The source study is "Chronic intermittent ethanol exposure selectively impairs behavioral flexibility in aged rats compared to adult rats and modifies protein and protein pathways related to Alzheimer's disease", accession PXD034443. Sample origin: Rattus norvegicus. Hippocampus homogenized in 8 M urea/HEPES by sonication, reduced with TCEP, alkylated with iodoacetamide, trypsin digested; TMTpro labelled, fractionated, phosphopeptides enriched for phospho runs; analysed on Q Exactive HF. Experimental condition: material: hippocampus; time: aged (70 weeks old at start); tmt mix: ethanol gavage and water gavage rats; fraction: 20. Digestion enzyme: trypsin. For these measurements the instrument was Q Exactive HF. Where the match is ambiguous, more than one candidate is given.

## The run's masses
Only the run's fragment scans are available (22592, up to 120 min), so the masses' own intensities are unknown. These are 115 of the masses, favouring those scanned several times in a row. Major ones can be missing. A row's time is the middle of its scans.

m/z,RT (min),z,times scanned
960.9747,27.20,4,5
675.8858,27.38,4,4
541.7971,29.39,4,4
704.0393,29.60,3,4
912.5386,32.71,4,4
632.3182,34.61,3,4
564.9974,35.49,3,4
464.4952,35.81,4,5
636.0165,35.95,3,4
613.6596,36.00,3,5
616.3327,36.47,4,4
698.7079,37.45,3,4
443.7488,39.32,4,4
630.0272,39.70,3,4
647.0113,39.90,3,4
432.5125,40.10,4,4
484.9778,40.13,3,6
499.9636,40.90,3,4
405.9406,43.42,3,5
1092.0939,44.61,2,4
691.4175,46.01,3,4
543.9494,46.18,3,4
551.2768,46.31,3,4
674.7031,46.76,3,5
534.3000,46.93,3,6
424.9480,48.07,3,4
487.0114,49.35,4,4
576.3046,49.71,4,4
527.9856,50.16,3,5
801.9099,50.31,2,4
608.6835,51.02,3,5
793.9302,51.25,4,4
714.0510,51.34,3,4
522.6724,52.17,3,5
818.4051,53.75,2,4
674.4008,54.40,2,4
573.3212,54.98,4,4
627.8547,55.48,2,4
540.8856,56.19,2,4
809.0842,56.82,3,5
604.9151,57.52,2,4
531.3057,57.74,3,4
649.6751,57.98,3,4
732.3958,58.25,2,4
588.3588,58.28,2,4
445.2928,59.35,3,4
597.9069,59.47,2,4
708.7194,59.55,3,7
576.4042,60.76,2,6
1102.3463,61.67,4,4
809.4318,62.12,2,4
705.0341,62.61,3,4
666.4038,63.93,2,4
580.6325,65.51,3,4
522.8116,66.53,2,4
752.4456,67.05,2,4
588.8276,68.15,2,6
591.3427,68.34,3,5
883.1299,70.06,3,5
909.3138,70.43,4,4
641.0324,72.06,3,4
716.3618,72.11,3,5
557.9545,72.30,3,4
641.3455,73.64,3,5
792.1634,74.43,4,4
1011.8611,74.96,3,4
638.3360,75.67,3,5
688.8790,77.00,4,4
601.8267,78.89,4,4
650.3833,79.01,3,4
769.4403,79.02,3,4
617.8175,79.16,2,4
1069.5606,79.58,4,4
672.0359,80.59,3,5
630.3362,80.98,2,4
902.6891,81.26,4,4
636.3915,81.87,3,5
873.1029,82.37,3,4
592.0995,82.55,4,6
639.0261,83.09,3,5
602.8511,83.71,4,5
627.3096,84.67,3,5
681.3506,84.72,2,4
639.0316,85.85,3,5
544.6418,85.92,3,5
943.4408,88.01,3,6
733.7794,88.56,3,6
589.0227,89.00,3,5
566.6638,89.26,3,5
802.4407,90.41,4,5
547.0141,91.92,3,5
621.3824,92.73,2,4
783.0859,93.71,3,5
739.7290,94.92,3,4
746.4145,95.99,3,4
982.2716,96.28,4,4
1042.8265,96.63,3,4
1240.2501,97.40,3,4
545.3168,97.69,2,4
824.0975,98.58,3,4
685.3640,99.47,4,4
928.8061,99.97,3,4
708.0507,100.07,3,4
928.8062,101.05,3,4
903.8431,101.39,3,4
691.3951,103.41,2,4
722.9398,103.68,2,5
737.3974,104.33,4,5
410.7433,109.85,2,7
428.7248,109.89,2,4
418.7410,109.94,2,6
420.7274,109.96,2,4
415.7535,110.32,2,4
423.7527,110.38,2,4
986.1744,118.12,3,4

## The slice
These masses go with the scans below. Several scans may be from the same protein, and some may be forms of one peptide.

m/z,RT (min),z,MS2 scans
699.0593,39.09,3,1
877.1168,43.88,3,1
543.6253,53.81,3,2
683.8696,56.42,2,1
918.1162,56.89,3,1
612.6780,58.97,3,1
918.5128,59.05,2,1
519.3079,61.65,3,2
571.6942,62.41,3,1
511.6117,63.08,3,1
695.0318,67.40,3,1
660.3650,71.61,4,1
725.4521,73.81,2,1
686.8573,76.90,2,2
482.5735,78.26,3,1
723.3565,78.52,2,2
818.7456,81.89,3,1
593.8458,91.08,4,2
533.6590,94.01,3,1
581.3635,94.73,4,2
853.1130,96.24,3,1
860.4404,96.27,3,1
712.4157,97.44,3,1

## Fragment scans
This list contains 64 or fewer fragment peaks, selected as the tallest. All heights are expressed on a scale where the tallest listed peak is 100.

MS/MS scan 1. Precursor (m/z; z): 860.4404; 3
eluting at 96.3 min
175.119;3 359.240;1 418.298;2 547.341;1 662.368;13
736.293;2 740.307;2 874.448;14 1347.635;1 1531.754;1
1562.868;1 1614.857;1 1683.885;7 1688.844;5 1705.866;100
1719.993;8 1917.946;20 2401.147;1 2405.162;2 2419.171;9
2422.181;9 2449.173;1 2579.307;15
Peptide: (+304.21)-LEDPDPGVQSAAVNVIC(+57.02)ELAR, carrying a sodium ion in place of a proton (+21.982 Da) at an undetermined site, weak
From: AP-3 complex subunit delta-1 (Ap3d1, F7F0K5), if the peptide is right
Matched peaks:
  175.119 y1
  359.240 y3
  1683.885 y16
  1917.946 y18
  418.298 b1
  547.341 b2
  662.368 b3
  1347.635 b10-NH3
  2579.307 parent

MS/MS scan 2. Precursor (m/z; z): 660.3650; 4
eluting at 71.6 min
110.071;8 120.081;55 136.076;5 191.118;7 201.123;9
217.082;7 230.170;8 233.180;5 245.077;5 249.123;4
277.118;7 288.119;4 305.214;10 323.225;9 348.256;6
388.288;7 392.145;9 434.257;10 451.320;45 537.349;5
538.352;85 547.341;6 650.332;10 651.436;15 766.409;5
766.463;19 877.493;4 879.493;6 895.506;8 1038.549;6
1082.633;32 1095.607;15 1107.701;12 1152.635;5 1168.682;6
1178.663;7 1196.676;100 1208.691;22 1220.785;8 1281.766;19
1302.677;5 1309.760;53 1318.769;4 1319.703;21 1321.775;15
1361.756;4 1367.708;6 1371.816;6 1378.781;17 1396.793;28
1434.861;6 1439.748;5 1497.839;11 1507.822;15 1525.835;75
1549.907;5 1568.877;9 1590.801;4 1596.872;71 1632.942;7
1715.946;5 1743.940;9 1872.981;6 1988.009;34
Peptide: (+304.21)-ETDK(+304.21)NISEAFEDLSK(+304.21), very strong
From: Vacuolar protein-sorting-associated protein 36 (Vps36, P0C0A2)
Matched peaks:
  451.320 y1
  538.352 y2
  651.436 y3
  766.463 y4
  895.506 y5
  434.257 b1
  650.332 b3
  1082.633 b4
  1196.676 b5
  1309.760 b6
  1396.793 b7
  1525.835 b8
  1596.872 b9
  1743.940 b10
  1872.981 b11
  1988.009 b12
  877.493 y5-H2O
  1095.607 y7-H2O
  1178.663 b5-H2O
  1378.781 b7-H2O
  1507.822 b8-H2O
  1168.682 a5
  1281.766 a6
  1497.839 a8
  1568.877 a9
  1715.946 a10
  201.123 int(IS)
  217.082 int(TD)
  245.077 int(ED)
  249.123 int(FE-CO)
  277.118 int(FE)
  288.119 int(SEA)
  392.145 int(FED)
  120.081 immonium F
  305.214 cleaved tag

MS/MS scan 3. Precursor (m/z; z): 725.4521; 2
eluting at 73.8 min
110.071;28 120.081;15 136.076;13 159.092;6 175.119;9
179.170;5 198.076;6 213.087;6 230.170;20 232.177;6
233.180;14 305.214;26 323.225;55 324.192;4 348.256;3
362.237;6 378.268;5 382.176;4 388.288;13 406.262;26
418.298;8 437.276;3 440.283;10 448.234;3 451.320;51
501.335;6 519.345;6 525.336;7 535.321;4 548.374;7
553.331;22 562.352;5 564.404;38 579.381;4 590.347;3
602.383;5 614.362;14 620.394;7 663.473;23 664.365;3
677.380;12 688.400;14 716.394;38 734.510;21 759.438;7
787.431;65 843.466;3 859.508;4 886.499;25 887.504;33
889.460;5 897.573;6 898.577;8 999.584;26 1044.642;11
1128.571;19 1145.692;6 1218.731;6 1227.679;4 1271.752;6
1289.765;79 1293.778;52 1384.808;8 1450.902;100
Peptide: (+304.21)-TFYAVLK(+304.21), very strong
From: Pleckstrin and Sec7 domain containing 3 (Psd3, A0A8I5Y8H6)
Matched peaks:
  451.320 y1
  564.404 y2
  663.473 y3
  734.510 y4
  897.573 y5
  1044.642 y6
  406.262 b1
  553.331 b2
  716.394 b3
  787.431 b4
  886.499 b5
  999.584 b6
  535.321 b2-H2O
  378.268 a1
  525.336 a2
  688.400 a3
  759.438 a4
  382.176 int(FYA)
  120.081 immonium F
  136.076 immonium Y
  305.214 cleaved tag

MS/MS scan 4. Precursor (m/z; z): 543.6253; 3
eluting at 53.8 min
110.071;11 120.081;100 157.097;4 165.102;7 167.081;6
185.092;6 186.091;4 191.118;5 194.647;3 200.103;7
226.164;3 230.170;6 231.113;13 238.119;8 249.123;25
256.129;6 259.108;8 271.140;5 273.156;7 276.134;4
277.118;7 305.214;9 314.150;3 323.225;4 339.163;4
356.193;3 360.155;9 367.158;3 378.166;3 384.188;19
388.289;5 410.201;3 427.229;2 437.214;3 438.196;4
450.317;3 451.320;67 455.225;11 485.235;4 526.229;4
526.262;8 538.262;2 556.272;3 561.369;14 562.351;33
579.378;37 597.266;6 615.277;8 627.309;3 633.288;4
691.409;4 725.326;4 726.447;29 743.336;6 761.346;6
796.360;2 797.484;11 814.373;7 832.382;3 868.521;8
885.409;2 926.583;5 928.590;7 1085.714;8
Peptide: EFTPSAQAAFQK(+304.21), very strong
From: a variant or close relative of Hemoglobin subunit beta-1 (Hbb, P02091)
Matched peaks:
  451.320 y1
  226.164 y1^2
  579.378 y2
  726.447 y3
  797.484 y4
  868.521 y5
  277.118 b2
  378.166 b3
  633.288 b6
  761.346 b7
  832.382 b8
  561.369 y2-H2O
  562.351 y2-NH3
  259.108 b2-H2O
  360.155 b3-H2O
  615.277 b6-H2O
  743.336 b7-H2O
  814.373 b8-H2O
  885.409 b9-H2O
  249.123 a2
  157.097 int(PS-CO)
  167.081 int(PS-H2O)
  185.092 int(PS)
  200.103 int(AQ)
  238.119 int(PSA-H2O)
  256.129 int(PSA)
  271.140 int(AQA)
  276.134 int(FQ)
  384.188 int(PSAQ)
  455.225 int(PSAQA)
  526.262 int(PSAQAA)
  120.081 immonium F
  305.214 cleaved tag

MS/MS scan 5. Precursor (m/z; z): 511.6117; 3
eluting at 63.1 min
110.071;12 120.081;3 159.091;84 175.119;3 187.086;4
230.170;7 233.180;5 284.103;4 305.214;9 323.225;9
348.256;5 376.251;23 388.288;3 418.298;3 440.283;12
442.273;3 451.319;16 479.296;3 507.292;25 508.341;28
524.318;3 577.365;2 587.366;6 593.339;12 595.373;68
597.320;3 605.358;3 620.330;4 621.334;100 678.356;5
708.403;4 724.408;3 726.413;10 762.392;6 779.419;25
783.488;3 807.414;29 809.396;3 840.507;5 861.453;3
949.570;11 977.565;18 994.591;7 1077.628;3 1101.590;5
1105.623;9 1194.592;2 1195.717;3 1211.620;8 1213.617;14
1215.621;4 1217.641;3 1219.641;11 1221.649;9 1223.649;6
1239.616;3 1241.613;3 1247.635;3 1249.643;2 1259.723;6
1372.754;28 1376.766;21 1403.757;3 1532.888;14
Peptide: (+304.21)-AMNWMSGK(+304.21), very strong
From: a variant or close relative of ATP-dependent 6-phosphofructokinase, muscle type (Pfkm, P47858)
Matched peaks:
  451.319 y1
  508.341 y2
  595.373 y3
  726.413 y4
  376.251 b1
  507.292 b2
  621.334 b3
  807.414 b4
  577.365 y3-H2O
  708.403 y4-H2O
  348.256 a1
  479.296 a2
  593.339 a3
  779.419 a4
  159.091 immonium W
  305.214 cleaved tag

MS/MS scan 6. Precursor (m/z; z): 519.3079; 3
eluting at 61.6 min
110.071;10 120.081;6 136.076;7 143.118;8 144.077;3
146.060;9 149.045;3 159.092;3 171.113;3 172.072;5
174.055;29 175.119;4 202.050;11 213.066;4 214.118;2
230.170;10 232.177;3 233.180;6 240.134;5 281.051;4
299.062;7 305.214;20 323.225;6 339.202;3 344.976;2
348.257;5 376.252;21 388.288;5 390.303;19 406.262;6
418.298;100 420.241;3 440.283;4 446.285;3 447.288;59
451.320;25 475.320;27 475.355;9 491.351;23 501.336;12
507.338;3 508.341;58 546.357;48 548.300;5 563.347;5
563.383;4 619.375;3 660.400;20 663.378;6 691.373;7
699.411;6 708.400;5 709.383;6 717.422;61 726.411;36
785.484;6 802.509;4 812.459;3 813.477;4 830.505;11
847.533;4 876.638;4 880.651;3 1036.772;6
Peptide: (+304.21)-AAVNGLW(+31.99)GK(+304.21), strong
From: Hemoglobin subunit beta-1 (Hbb, P02091) (or a close relative)
Matched peaks:
  451.320 y1
  508.341 y2
  726.411 y3
  376.252 b1
  447.288 b2
  546.357 b3
  660.400 b4
  717.422 b5
  830.505 b6
  708.400 y3-H2O
  709.383 y3-NH3
  699.411 b5-H2O
  813.477 b6-NH3
  348.257 a1
  802.509 a6
  143.118 int(AV-CO)
  144.077 int(NG-CO)
  171.113 int(AV)
  172.072 int(NG)
  214.118 int(VN)
  159.092 immonium W
  305.214 cleaved tag

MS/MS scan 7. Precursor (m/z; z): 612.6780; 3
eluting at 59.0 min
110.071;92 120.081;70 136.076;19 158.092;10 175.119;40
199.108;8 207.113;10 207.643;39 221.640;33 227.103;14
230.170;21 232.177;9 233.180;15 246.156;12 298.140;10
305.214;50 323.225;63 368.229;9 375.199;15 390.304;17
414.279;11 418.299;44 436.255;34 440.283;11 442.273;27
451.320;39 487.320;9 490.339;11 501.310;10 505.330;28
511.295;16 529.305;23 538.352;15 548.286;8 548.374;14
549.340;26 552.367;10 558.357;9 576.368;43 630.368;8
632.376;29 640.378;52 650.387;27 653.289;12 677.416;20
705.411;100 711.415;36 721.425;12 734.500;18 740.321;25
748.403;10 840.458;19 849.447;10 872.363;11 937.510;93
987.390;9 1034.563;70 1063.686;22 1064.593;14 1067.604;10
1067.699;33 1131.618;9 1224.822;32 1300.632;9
Peptide: (+304.21)-LSAEPPPEAPGTPLR, very strong
From: Immunoglobulin superfamily containing leucine-rich repeat protein 2 (Islr2, M0R4G0)
Matched peaks:
  175.119 y1
  640.378 y6
  711.415 y7
  840.458 y8
  937.510 y9
  1034.563 y10
  1131.618 y11
  418.299 b1
  505.330 b2
  576.368 b3
  705.411 b4
  158.092 y1-NH3
  368.229 y3-NH3
  487.320 b2-H2O
  558.357 b3-H2O
  390.304 a1
  548.374 a3
  677.416 a4
  298.140 int(AEP)
  305.214 cleaved tag

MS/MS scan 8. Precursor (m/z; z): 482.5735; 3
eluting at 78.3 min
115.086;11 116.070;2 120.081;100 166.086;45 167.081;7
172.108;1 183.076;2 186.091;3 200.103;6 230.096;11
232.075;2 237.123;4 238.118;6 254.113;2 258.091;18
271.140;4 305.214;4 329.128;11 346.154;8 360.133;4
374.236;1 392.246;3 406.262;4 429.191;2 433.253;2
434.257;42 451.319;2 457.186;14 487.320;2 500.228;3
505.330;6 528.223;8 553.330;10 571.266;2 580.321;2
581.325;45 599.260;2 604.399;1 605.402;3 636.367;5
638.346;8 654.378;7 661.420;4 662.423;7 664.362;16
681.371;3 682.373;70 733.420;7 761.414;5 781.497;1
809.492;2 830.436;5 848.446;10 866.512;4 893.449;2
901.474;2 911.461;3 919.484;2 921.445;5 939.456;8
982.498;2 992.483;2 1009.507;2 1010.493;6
Peptide: (+304.21)-EFTPC(+57.02)AQAAF, very strong
From: Hemoglobin subunit beta-1 (Hbb, P02091) (or a close relative)
Matched peaks:
  166.086 y1
  237.123 y2
  434.257 b1
  581.325 b2
  682.373 b3
  939.456 b5
  1010.493 b6
  664.362 b3-H2O
  761.414 b4-H2O
  921.445 b5-H2O
  992.483 b6-H2O
  406.262 a1
  553.330 a2
  654.378 a3
  911.461 a5
  982.498 a6
  172.108 int(AQ-CO)
  200.103 int(AQ)
  230.096 int(PC(+57.02)-CO)
  232.075 int(C(+57.02)A)
  258.091 int(PC(+57.02))
  271.140 int(AQA)
  329.128 int(PC(+57.02)A)
  360.133 int(C(+57.02)AQ)
  457.186 int(PC(+57.02)AQ)
  528.223 int(PC(+57.02)AQA)
  599.260 int(PC(+57.02)AQAA)
  120.081 immonium F
  305.214 cleaved tag

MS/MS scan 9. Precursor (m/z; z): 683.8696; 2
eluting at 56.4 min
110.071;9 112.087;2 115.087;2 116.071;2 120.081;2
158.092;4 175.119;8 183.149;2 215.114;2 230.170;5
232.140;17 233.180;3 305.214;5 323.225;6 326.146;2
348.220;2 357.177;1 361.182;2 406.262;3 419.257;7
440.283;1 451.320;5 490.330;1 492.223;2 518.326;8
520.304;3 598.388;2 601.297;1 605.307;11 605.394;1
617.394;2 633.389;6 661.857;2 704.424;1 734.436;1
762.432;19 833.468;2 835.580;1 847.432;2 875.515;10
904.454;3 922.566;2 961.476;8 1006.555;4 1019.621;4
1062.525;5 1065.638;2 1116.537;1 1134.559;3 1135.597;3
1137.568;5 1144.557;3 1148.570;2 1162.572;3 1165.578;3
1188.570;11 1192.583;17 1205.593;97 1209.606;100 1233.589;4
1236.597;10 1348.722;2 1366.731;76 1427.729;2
Peptide: (+304.21)-TGGLELMEGR, very strong
From: ATP-dependent 6-phosphofructokinase, muscle type (Pfkm, P47858)
Matched peaks:
  175.119 y1
  232.140 y2
  361.182 y3
  492.223 y4
  605.307 y5
  847.432 y7
  904.454 y8
  961.476 y9
  406.262 b1
  520.304 b3
  633.389 b4
  762.432 b5
  875.515 b6
  1006.555 b7
  1135.597 b8
  158.092 y1-NH3
  215.114 y2-NH3
  605.394 a4
  734.436 a5
  1366.731 parent
  112.087 immonium R-NH3
  305.214 cleaved tag

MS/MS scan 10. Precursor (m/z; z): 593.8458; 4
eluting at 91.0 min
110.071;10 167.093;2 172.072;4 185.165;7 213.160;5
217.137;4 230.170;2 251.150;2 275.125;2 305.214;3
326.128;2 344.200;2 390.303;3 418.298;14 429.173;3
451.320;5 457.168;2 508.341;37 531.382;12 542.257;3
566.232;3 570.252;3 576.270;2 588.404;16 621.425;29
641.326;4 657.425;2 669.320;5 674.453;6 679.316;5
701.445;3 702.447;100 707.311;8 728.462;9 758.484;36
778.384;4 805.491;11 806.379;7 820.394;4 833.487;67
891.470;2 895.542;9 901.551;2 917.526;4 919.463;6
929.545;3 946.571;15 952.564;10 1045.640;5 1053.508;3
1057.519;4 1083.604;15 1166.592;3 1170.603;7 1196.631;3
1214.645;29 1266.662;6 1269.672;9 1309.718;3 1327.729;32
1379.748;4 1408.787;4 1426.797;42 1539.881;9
Peptide: (+304.21)-LLGNMIVIMMGHHLGK(+304.21), very strong
From: a variant or close relative of Hemoglobin subunit beta-1 (Hbb, P02091)
Matched peaks:
  451.320 y1
  508.341 y2
  621.425 y3
  758.484 y4
  895.542 y5
  952.564 y6
  1083.604 y7
  1214.645 y8
  1327.729 y9
  1426.797 y10
  1539.881 y11
  418.298 b1
  531.382 b2
  588.404 b3
  702.447 b4
  833.487 b5
  946.571 b6
  1045.640 b7
  929.545 b6-NH3
  390.303 a1
  674.453 a4
  805.491 a5
  172.072 int(GN)
  185.165 int(IV-CO)
  213.160 int(IV)
  251.150 int(HL)
  275.125 int(HH)
  326.128 int(MGH)
  344.200 int(MIV)
  457.168 int(MMGH)
  110.071 immonium H
  305.214 cleaved tag

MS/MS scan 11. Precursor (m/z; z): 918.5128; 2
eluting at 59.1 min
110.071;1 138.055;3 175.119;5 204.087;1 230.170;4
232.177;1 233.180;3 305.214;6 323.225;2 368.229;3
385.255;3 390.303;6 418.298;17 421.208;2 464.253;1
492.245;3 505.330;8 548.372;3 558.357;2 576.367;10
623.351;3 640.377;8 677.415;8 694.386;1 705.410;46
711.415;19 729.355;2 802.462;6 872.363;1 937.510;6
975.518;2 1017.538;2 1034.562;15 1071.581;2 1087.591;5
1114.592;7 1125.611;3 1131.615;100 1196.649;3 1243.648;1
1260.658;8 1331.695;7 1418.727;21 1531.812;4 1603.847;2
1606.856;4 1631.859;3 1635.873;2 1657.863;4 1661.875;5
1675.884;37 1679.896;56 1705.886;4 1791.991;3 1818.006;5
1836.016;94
Same neutral mass as scan 7, at another charge and at about the same time. Shared peaks include that scan's b3, b4, y1, y6, y7, y9, y10 and y11.
Peptide: (+304.21)-LSAEPPPEAPGTPLR, very strong
From: Immunoglobulin superfamily containing leucine-rich repeat protein 2 (Islr2, M0R4G0)
Matched peaks:
  175.119 y1
  385.255 y3
  640.377 y6
  711.415 y7
  937.510 y9
  1034.562 y10
  1131.615 y11
  1260.658 y12
  1331.695 y13
  1418.727 y14
  418.298 b1
  505.330 b2
  576.367 b3
  705.410 b4
  802.462 b5
  1125.611 b8
  1196.649 b9
  368.229 y3-NH3
  623.351 y6-NH3
  694.386 y7-NH3
  1017.538 y10-NH3
  1114.592 y11-NH3
  558.357 b3-H2O
  390.303 a1
  548.372 a3
  677.415 a4
  1836.016 parent
  421.208 int(EPPP)
  492.245 int(PPPEA)
  305.214 cleaved tag

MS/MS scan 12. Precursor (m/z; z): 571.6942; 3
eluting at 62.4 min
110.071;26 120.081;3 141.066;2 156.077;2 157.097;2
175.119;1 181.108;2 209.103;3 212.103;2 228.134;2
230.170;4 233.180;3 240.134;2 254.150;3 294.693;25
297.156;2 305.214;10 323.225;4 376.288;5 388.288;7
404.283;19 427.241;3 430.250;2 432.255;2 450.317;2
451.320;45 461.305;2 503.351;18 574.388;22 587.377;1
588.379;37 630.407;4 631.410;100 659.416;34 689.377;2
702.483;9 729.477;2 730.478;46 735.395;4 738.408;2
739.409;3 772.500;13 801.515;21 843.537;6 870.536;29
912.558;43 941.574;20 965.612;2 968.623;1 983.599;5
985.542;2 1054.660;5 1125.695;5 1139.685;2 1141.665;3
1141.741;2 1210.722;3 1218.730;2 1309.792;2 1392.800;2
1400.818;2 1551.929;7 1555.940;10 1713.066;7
Peptide: (+304.21)-VVAGVAS(-18.01)ALAHK(+304.21), strong
From: Hemoglobin subunit beta-1 (Hbb, P02091) (or a close relative)
Matched peaks:
  451.320 y1
  588.379 y2
  294.693 y2^2
  659.416 y3
  772.500 y4
  843.537 y5
  912.558 y6
  983.599 y7
  1139.685 y9
  1210.722 y10
  1309.792 y11
  404.283 b1
  503.351 b2
  574.388 b3
  631.410 b4
  730.478 b5
  801.515 b6
  870.536 b7
  941.574 b8
  1054.660 b9
  1125.695 b10
  376.288 a1
  702.483 a5
  1713.066 parent
  141.066 int(AS(-18.01))
  157.097 int(GV)
  181.108 int(AH-CO)
  209.103 int(AH)
  212.103 int(AS(-18.01)A)
  228.134 int(VAG)
  240.134 int(VAS(-18.01))
  254.150 int(S(-18.01)AL)
  297.156 int(GVAS(-18.01))
  110.071 immonium H
  305.214 cleaved tag

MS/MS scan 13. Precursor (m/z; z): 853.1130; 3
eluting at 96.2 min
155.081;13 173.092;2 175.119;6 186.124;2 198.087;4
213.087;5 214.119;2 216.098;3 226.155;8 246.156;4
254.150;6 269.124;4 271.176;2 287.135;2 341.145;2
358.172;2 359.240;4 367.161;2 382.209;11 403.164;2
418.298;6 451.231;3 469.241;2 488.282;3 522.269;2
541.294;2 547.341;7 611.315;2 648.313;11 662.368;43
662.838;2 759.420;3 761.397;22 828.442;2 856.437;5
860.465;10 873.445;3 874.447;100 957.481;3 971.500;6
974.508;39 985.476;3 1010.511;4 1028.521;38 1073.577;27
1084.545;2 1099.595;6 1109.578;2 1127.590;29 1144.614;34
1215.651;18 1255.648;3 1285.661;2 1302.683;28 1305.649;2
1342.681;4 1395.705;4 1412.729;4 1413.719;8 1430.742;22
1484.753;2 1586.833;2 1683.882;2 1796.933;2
Peptide: (+304.21)-LEDPDPGVQSAAVNVIC(+57.02)ELAR, very strong
From: AP-3 complex subunit delta-1 (Ap3d1, F7F0K5)
Matched peaks:
  175.119 y1
  246.156 y2
  359.240 y3
  488.282 y4
  648.313 y5
  761.397 y6
  860.465 y7
  974.508 y8
  1073.577 y9
  1144.614 y10
  1215.651 y11
  1302.683 y12
  1430.742 y13
  1586.833 y15
  1683.882 y16
  418.298 b1
  547.341 b2
  662.368 b3
  759.420 b4
  874.447 b5
  971.500 b6
  1028.521 b7
  1127.590 b8
  1255.648 b9
  1342.681 b10
  1413.719 b11
  1484.753 b12
  1796.933 b15
  957.481 y8-NH3
  1285.661 y12-NH3
  1412.729 y13-H2O
  856.437 b5-H2O
  1010.511 b7-H2O
  1109.578 b8-H2O
  1395.705 b11-H2O
  1099.595 a8
  155.081 int(PG)
  186.124 int(VN-CO)
  198.087 int(QS-H2O)
  213.087 int(DP)
  214.119 int(VN)
  216.098 int(QS)
  254.150 int(PGV)
  269.124 int(QSA-H2O)
  287.135 int(QSA)
  358.172 int(QSAA)
  367.161 int(PDPG)
  382.209 int(PGVQ)
  403.164 int(IC(+57.02)E)
  469.241 int(PGVQS)

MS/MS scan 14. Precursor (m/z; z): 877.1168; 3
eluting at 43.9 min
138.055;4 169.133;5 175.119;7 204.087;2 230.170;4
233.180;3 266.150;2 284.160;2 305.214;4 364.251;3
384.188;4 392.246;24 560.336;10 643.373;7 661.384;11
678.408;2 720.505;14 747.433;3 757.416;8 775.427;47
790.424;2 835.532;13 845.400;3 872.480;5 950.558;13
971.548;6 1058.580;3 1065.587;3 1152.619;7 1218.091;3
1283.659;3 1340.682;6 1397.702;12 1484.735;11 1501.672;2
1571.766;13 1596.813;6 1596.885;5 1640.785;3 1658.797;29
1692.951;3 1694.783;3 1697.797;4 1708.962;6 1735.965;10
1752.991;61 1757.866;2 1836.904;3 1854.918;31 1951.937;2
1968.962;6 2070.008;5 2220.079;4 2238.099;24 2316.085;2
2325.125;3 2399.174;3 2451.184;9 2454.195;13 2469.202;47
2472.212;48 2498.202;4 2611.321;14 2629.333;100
Peptide: (+304.21)-SPATNPVSSSGGMSDDDK(+304.21)IR, very strong
From: Conserved oligomeric Golgi complex subunit 2 (Cog2, A6KJ08)
Matched peaks:
  175.119 y1
  720.505 y3
  835.532 y4
  950.558 y5
  1065.587 y6
  1152.619 y7
  1283.659 y8
  1340.682 y9
  1397.702 y10
  1484.735 y11
  1571.766 y12
  1658.797 y13
  1757.866 y14
  1854.918 y15
  1968.962 y16
  2070.008 y17
  2238.099 y19
  392.246 b1
  560.336 b3
  661.384 b4
  775.427 b5
  872.480 b6
  971.548 b7
  1058.580 b8
  1640.785 y13-H2O
  1836.904 y15-H2O
  1951.937 y16-NH3
  2220.079 y19-H2O
  643.373 b4-H2O
  757.416 b5-H2O
  2325.125 b18-NH3
  364.251 a1
  747.433 a5
  2629.333 parent
  266.150 int(PVS-H2O)
  284.160 int(PVS)
  384.188 int(PATN)
  305.214 cleaved tag

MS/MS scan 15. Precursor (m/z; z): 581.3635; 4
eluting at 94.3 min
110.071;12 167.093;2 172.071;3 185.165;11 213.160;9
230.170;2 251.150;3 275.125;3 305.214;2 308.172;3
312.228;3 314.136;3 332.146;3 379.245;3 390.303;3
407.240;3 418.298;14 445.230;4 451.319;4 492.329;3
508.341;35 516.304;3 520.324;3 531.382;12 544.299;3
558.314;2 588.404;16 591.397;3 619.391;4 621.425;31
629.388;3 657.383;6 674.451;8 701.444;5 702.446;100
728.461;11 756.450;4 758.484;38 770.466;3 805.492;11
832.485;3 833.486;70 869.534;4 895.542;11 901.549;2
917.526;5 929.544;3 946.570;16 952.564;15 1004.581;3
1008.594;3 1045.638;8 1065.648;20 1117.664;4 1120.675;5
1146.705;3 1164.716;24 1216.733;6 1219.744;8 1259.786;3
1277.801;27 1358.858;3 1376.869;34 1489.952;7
Peptide: (+304.21)-LLGNMIVIVLGHHLGK(+304.21), very strong
From: Hemoglobin subunit beta-1 (Hbb, P02091) (or a close relative)
Matched peaks:
  451.319 y1
  508.341 y2
  621.425 y3
  758.484 y4
  895.542 y5
  952.564 y6
  1065.648 y7
  1164.716 y8
  1277.801 y9
  1376.869 y10
  1489.952 y11
  418.298 b1
  531.382 b2
  588.404 b3
  702.446 b4
  833.486 b5
  946.570 b6
  1045.638 b7
  929.544 b6-NH3
  390.303 a1
  674.451 a4
  805.492 a5
  172.071 int(GN)
  185.165 int(IV-CO)
  213.160 int(IV)
  251.150 int(HL)
  275.125 int(HH)
  308.172 int(LGH)
  312.228 int(VIV)
  332.146 int(GHH)
  407.240 int(VLGH)
  445.230 int(LGHH)
  110.071 immonium H
  305.214 cleaved tag

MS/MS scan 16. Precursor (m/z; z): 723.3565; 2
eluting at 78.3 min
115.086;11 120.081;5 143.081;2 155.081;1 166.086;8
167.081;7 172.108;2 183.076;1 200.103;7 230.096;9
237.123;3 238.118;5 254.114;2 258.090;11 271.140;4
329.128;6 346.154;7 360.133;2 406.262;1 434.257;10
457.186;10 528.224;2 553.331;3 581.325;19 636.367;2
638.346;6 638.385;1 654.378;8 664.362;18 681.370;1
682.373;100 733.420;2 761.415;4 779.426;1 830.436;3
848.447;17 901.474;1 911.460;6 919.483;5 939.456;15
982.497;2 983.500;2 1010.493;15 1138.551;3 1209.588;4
Same neutral mass as scan 8, in a different charge state and at about the same time. Shared peaks include scan 8's b1, b2, b3, b5, b6, y1 and y2.
Peptide: (+304.21)-EFTPC(+57.02)AQAAF, very strong
From: Hemoglobin subunit beta-1 (Hbb, P02091) (or a close relative)
Matched peaks:
  166.086 y1
  237.123 y2
  434.257 b1
  581.325 b2
  682.373 b3
  779.426 b4
  939.456 b5
  1010.493 b6
  1138.551 b7
  1209.588 b8
  664.362 b3-H2O
  761.415 b4-H2O
  406.262 a1
  553.331 a2
  654.378 a3
  911.460 a5
  982.497 a6
  115.086 int(AA-CO)
  143.081 int(AA)
  172.108 int(AQ-CO)
  200.103 int(AQ)
  230.096 int(PC(+57.02)-CO)
  258.090 int(PC(+57.02))
  271.140 int(AQA)
  329.128 int(PC(+57.02)A)
  360.133 int(C(+57.02)AQ)
  457.186 int(PC(+57.02)AQ)
  528.224 int(PC(+57.02)AQA)
  120.081 immonium F
  983.500 a6 iso1

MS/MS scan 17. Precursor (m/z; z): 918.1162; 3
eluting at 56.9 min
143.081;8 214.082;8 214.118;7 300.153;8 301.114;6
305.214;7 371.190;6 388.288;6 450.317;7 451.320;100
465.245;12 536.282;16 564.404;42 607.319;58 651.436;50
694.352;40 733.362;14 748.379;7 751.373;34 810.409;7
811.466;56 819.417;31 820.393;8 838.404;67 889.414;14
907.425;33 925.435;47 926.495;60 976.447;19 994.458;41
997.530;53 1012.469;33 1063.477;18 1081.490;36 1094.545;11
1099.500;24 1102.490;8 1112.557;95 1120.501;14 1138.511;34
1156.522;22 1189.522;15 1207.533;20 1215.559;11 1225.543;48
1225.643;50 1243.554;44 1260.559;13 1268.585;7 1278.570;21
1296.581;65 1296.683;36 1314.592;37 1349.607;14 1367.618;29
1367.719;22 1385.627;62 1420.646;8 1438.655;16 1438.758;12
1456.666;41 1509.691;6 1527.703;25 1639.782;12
Peptide: (+304.21)-C(+57.02)AASGSSSSGSAAAALDADC(+57.02)SLK(+304.21), very strong
From: Lysophosphatidylserine lipase ABHD12 (Abhd12, Q6AYT7)
Matched peaks:
  451.320 y1
  564.404 y2
  651.436 y3
  811.466 y4
  926.495 y5
  997.530 y6
  1112.557 y7
  1225.643 y8
  1296.683 y9
  1367.719 y10
  1438.758 y11
  465.245 b1
  536.282 b2
  607.319 b3
  694.352 b4
  751.373 b5
  838.404 b6
  925.435 b7
  1012.469 b8
  1099.500 b9
  1156.522 b10
  1243.554 b11
  1314.592 b12
  1385.627 b13
  1456.666 b14
  1527.703 b15
  1094.545 y7-H2O
  733.362 b5-H2O
  820.393 b6-H2O
  907.425 b7-H2O
  994.458 b8-H2O
  1081.490 b9-H2O
  1138.511 b10-H2O
  1225.543 b11-H2O
  1296.581 b12-H2O
  1367.618 b13-H2O
  1438.655 b14-H2O
  1509.691 b15-H2O
  810.409 a6
  1215.559 a11
  143.081 int(AA)
  214.118 int(AAA)
  300.153 int(ALD)
  371.190 int(AALD)
  305.214 cleaved tag

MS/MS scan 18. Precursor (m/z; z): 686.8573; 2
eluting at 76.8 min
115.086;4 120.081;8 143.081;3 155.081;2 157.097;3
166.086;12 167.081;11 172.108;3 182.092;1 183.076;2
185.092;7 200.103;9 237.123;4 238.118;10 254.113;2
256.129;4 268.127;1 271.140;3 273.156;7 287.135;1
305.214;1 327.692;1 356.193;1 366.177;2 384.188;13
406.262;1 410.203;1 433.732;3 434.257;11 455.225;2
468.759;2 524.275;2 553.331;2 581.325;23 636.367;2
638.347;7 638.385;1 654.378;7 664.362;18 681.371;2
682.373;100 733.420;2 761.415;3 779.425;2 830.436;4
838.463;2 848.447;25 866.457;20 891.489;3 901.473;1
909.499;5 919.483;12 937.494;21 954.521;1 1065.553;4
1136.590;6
Peptide: (+304.21)-EFTPSAQAAF, very strong
From: a variant or close relative of Hemoglobin subunit beta-1 (Hbb, P02091)
Matched peaks:
  166.086 y1
  237.123 y2
  434.257 b1
  581.325 b2
  682.373 b3
  779.425 b4
  866.457 b5
  937.494 b6
  1065.553 b7
  1136.590 b8
  664.362 b3-H2O
  761.415 b4-H2O
  848.447 b5-H2O
  919.483 b6-H2O
  406.262 a1
  553.331 a2
  654.378 a3
  838.463 a5
  909.499 a6
  115.086 int(AA-CO)
  143.081 int(AA)
  157.097 int(PS-CO)
  167.081 int(PS-H2O)
  172.108 int(AQ-CO)
  185.092 int(PS)
  200.103 int(AQ)
  238.118 int(PSA-H2O)
  256.129 int(PSA)
  271.140 int(AQA)
  287.135 int(SAQ)
  384.188 int(PSAQ)
  455.225 int(PSAQA)
  120.081 immonium F
  305.214 cleaved tag

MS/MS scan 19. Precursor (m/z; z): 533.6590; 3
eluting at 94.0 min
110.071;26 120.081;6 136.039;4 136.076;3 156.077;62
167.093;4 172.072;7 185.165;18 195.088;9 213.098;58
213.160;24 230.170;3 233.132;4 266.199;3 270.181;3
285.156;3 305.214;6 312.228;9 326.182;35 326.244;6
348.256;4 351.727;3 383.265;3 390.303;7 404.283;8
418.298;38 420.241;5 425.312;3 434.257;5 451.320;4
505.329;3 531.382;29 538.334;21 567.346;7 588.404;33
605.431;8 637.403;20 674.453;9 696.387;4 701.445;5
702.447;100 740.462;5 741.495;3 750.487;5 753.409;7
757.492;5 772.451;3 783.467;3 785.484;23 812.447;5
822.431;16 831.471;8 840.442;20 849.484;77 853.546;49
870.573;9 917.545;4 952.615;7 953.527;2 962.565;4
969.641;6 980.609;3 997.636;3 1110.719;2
Relative to scan 15, this peptide measures about 723.47 Da lighter. Recurring here: scan 15's b1, b2, b3 and b4.
Peptide: (+304.21)-LLGNM(+15.99)IVIVLGH, very strong
From: Hemoglobin subunit beta-1 (Hbb, P02091) (or a close relative)
Matched peaks:
  156.077 y1
  213.098 y2
  326.182 y3
  538.334 y5
  637.403 y6
  750.487 y7
  418.298 b1
  531.382 b2
  588.404 b3
  702.447 b4
  849.484 b5
  962.565 b6
  195.088 y2-H2O
  785.484 b5-CH4SO
  831.471 b5-H2O
  997.636 b7-CH4SO
  1110.719 b8-CH4SO
  390.303 a1
  674.453 a4
  172.072 int(GN)
  185.165 int(IV-CO)
  213.160 int(IV)
  270.181 int(VLG)
  285.156 int(LGN)
  312.228 int(VIV)
  326.244 int(IVI)
  383.265 int(IVLG)
  425.312 int(IVIV)
  110.071 immonium H
  305.214 cleaved tag

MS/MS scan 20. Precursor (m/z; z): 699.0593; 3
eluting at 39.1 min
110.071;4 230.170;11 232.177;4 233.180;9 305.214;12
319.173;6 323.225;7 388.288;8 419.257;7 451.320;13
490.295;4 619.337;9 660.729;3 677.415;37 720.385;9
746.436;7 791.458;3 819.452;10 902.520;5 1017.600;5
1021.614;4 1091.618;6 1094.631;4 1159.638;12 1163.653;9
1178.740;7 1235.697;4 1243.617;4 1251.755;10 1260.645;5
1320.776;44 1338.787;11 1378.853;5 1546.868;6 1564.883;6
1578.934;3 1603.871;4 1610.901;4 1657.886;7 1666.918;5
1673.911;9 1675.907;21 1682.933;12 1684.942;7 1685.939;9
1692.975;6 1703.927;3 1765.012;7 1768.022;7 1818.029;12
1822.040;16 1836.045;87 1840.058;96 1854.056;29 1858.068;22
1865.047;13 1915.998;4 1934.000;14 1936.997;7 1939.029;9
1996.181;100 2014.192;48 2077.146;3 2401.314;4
Peptide: (+304.21)-NAETVK(+304.21)S(+79.97)PEK(+304.21), very strong
From: AP-3 complex subunit delta-1 (Ap3d1, F7F0K5)
Matched peaks:
  451.320 y1
  677.415 y3
  419.257 b1
  490.295 b2
  619.337 b3
  720.385 b4
  819.452 b5
  1251.755 b6
  746.436 y4-H3PO4
  1178.740 y5-H3PO4
  1378.853 y7-H3PO4
  1578.934 y9-H3PO4
  1320.776 b7-H3PO4
  1546.868 b9-H3PO4
  791.458 a5
  305.214 cleaved tag

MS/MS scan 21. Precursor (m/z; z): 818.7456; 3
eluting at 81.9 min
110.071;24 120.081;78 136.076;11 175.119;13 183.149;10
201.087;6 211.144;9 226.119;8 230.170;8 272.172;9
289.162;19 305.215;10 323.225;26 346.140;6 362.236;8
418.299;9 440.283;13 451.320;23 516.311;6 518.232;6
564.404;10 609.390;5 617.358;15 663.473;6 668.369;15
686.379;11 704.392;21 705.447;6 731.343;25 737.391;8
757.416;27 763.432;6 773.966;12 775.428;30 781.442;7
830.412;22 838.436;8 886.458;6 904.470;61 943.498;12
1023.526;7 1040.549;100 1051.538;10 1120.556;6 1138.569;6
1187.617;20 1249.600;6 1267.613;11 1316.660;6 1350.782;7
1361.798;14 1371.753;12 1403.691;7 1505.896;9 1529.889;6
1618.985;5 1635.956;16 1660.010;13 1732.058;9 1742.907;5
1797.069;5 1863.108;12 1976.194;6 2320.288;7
Peptide: (+304.21)-GPGTSAEFSEFPLVNVNDNR, very strong
From: Zinc finger protein 148 (Znf148, Q62806)
Matched peaks:
  175.119 y1
  289.162 y2
  518.232 y4
  731.343 y6
  830.412 y7
  943.498 y8
  1040.549 y9
  1187.617 y10
  1316.660 y11
  1403.691 y12
  362.236 b1
  516.311 b3
  617.358 b4
  704.392 b5
  775.428 b6
  904.470 b7
  1051.538 b8
  1138.569 b9
  1267.613 b10
  1023.526 y9-NH3
  686.379 b5-H2O
  757.416 b6-H2O
  886.458 b7-H2O
  1120.556 b9-H2O
  1249.600 b10-H2O
  183.149 int(PL-CO)
  201.087 int(AE)
  211.144 int(PL)
  120.081 immonium F
  305.215 cleaved tag

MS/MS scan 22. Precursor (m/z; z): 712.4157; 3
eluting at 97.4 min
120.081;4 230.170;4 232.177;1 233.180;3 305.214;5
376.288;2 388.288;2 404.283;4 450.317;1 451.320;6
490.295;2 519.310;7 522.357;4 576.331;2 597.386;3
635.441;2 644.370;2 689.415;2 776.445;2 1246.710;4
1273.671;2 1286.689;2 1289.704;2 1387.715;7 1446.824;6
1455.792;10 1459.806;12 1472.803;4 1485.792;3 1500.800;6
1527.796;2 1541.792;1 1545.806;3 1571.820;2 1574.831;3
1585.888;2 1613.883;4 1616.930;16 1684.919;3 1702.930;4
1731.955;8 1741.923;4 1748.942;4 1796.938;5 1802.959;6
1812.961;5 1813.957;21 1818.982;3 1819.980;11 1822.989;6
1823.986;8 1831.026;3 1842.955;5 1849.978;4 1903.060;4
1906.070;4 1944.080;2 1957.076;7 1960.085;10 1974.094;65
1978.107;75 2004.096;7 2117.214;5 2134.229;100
Peptide: unassigned

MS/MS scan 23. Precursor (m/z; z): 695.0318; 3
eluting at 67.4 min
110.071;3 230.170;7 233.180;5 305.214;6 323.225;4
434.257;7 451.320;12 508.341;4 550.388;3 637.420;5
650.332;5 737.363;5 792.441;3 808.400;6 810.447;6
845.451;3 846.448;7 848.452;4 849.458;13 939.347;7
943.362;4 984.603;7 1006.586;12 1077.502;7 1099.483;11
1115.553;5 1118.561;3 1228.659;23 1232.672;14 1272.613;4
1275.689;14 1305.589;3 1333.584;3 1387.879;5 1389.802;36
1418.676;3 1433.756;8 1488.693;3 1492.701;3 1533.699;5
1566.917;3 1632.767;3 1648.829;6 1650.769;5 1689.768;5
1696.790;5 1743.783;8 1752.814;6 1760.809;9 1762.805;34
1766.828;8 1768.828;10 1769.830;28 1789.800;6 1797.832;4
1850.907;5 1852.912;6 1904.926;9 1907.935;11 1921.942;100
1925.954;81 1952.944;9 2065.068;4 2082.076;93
Peptide: (+304.21)-ESESAPGDFSLSVK(+304.21) + a sodium ion in place of a proton (+21.982 Da) (site open), weak
From: Growth factor receptor-bound protein 2 (Grb2, P62994), if the peptide is right
Matched peaks:
  451.320 y1
  550.388 y2
  637.420 y3
  984.603 y6
  1275.689 y9
  1433.756 y11
  434.257 b1
  650.332 b3
  737.363 b4
  808.400 b5
  1099.483 b8
  1333.584 b10
  1533.699 b12
  1632.767 b13
  1305.589 a10
  305.214 cleaved tag

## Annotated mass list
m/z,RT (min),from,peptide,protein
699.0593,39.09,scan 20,(+304.21)-NAETVK(+304.21)S(+79.97)PEK(+304.21),Ap3d1
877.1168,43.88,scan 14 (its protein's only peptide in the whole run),(+304.21)-SPATNPVSSSGGMSDDDK(+304.21)IR,Cog2 (rests on one peptide)
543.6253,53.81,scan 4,EFTPSAQAAFQK(+304.21),a variant or close relative of Hbb
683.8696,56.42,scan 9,(+304.21)-TGGLELMEGR,Pfkm
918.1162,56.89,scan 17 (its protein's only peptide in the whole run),(+304.21)-C(+57.02)AASGSSSSGSAAAALDADC(+57.02)SLK(+304.21),Abhd12 (rests on one peptide)
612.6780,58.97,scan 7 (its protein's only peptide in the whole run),(+304.21)-LSAEPPPEAPGTPLR,Islr2 (rests on one peptide)
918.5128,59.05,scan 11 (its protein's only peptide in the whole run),(+304.21)-LSAEPPPEAPGTPLR,Islr2 (rests on one peptide)
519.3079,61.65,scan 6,(+304.21)-AAVNGLW(+31.99)GK(+304.21),Hbb (or a close relative)
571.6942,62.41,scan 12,(+304.21)-VVAGVAS(-18.01)ALAHK(+304.21),Hbb (or a close relative)
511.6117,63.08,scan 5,(+304.21)-AMNWMSGK(+304.21),a variant or close relative of Pfkm
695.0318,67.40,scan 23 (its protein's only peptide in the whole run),"(+304.21)-ESESAPGDFSLSVK(+304.21) and a sodium ion in place of a proton (+21.982 Da), position not fixed by the fragments (only a guess)","Grb2, if the peptide is right (rests on one peptide)"
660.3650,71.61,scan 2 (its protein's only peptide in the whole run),(+304.21)-ETDK(+304.21)NISEAFEDLSK(+304.21),Vps36 (rests on one peptide)
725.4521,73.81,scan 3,(+304.21)-TFYAVLK(+304.21),Psd3
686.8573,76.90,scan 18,(+304.21)-EFTPSAQAAF,a variant or close relative of Hbb
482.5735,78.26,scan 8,(+304.21)-EFTPC(+57.02)AQAAF,Hbb (or a close relative)
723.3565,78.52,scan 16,(+304.21)-EFTPC(+57.02)AQAAF,Hbb (or a close relative)
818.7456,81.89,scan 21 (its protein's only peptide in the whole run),(+304.21)-GPGTSAEFSEFPLVNVNDNR,Znf148 (rests on one peptide)
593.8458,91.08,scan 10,(+304.21)-LLGNMIVIMMGHHLGK(+304.21),a variant or close relative of Hbb
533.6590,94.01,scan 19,(+304.21)-LLGNM(+15.99)IVIVLGH,Hbb (or a close relative)
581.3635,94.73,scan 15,(+304.21)-LLGNMIVIVLGHHLGK(+304.21),Hbb (or a close relative)
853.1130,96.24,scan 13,(+304.21)-LEDPDPGVQSAAVNVIC(+57.02)ELAR,Ap3d1
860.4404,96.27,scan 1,(+304.21)-LEDPDPGVQSAAVNVIC(+57.02)ELAR with a sodium ion in place of a proton (+21.982 Da); the site is not settled (only a guess),"Ap3d1, if the peptide is right"
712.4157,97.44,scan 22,unassigned,-

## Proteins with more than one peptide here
- Scans 4, 6, 8, 10, 12, 15, 16, 18 and 19: 8 peptides of Hemoglobin subunit beta-1 (Hbb, P02091) or of its close relatives.
- Scans 5 and 9: 2 peptides of ATP-dependent 6-phosphofructokinase, muscle type (Pfkm, P47858) or of its close relatives.
- Scans 13 and 20: 2 peptides of AP-3 complex subunit delta-1 (Ap3d1, F7F0K5). These scans cover residues 192-212 and 819-828 of its 1204 residues. Scan 1 may belong here too.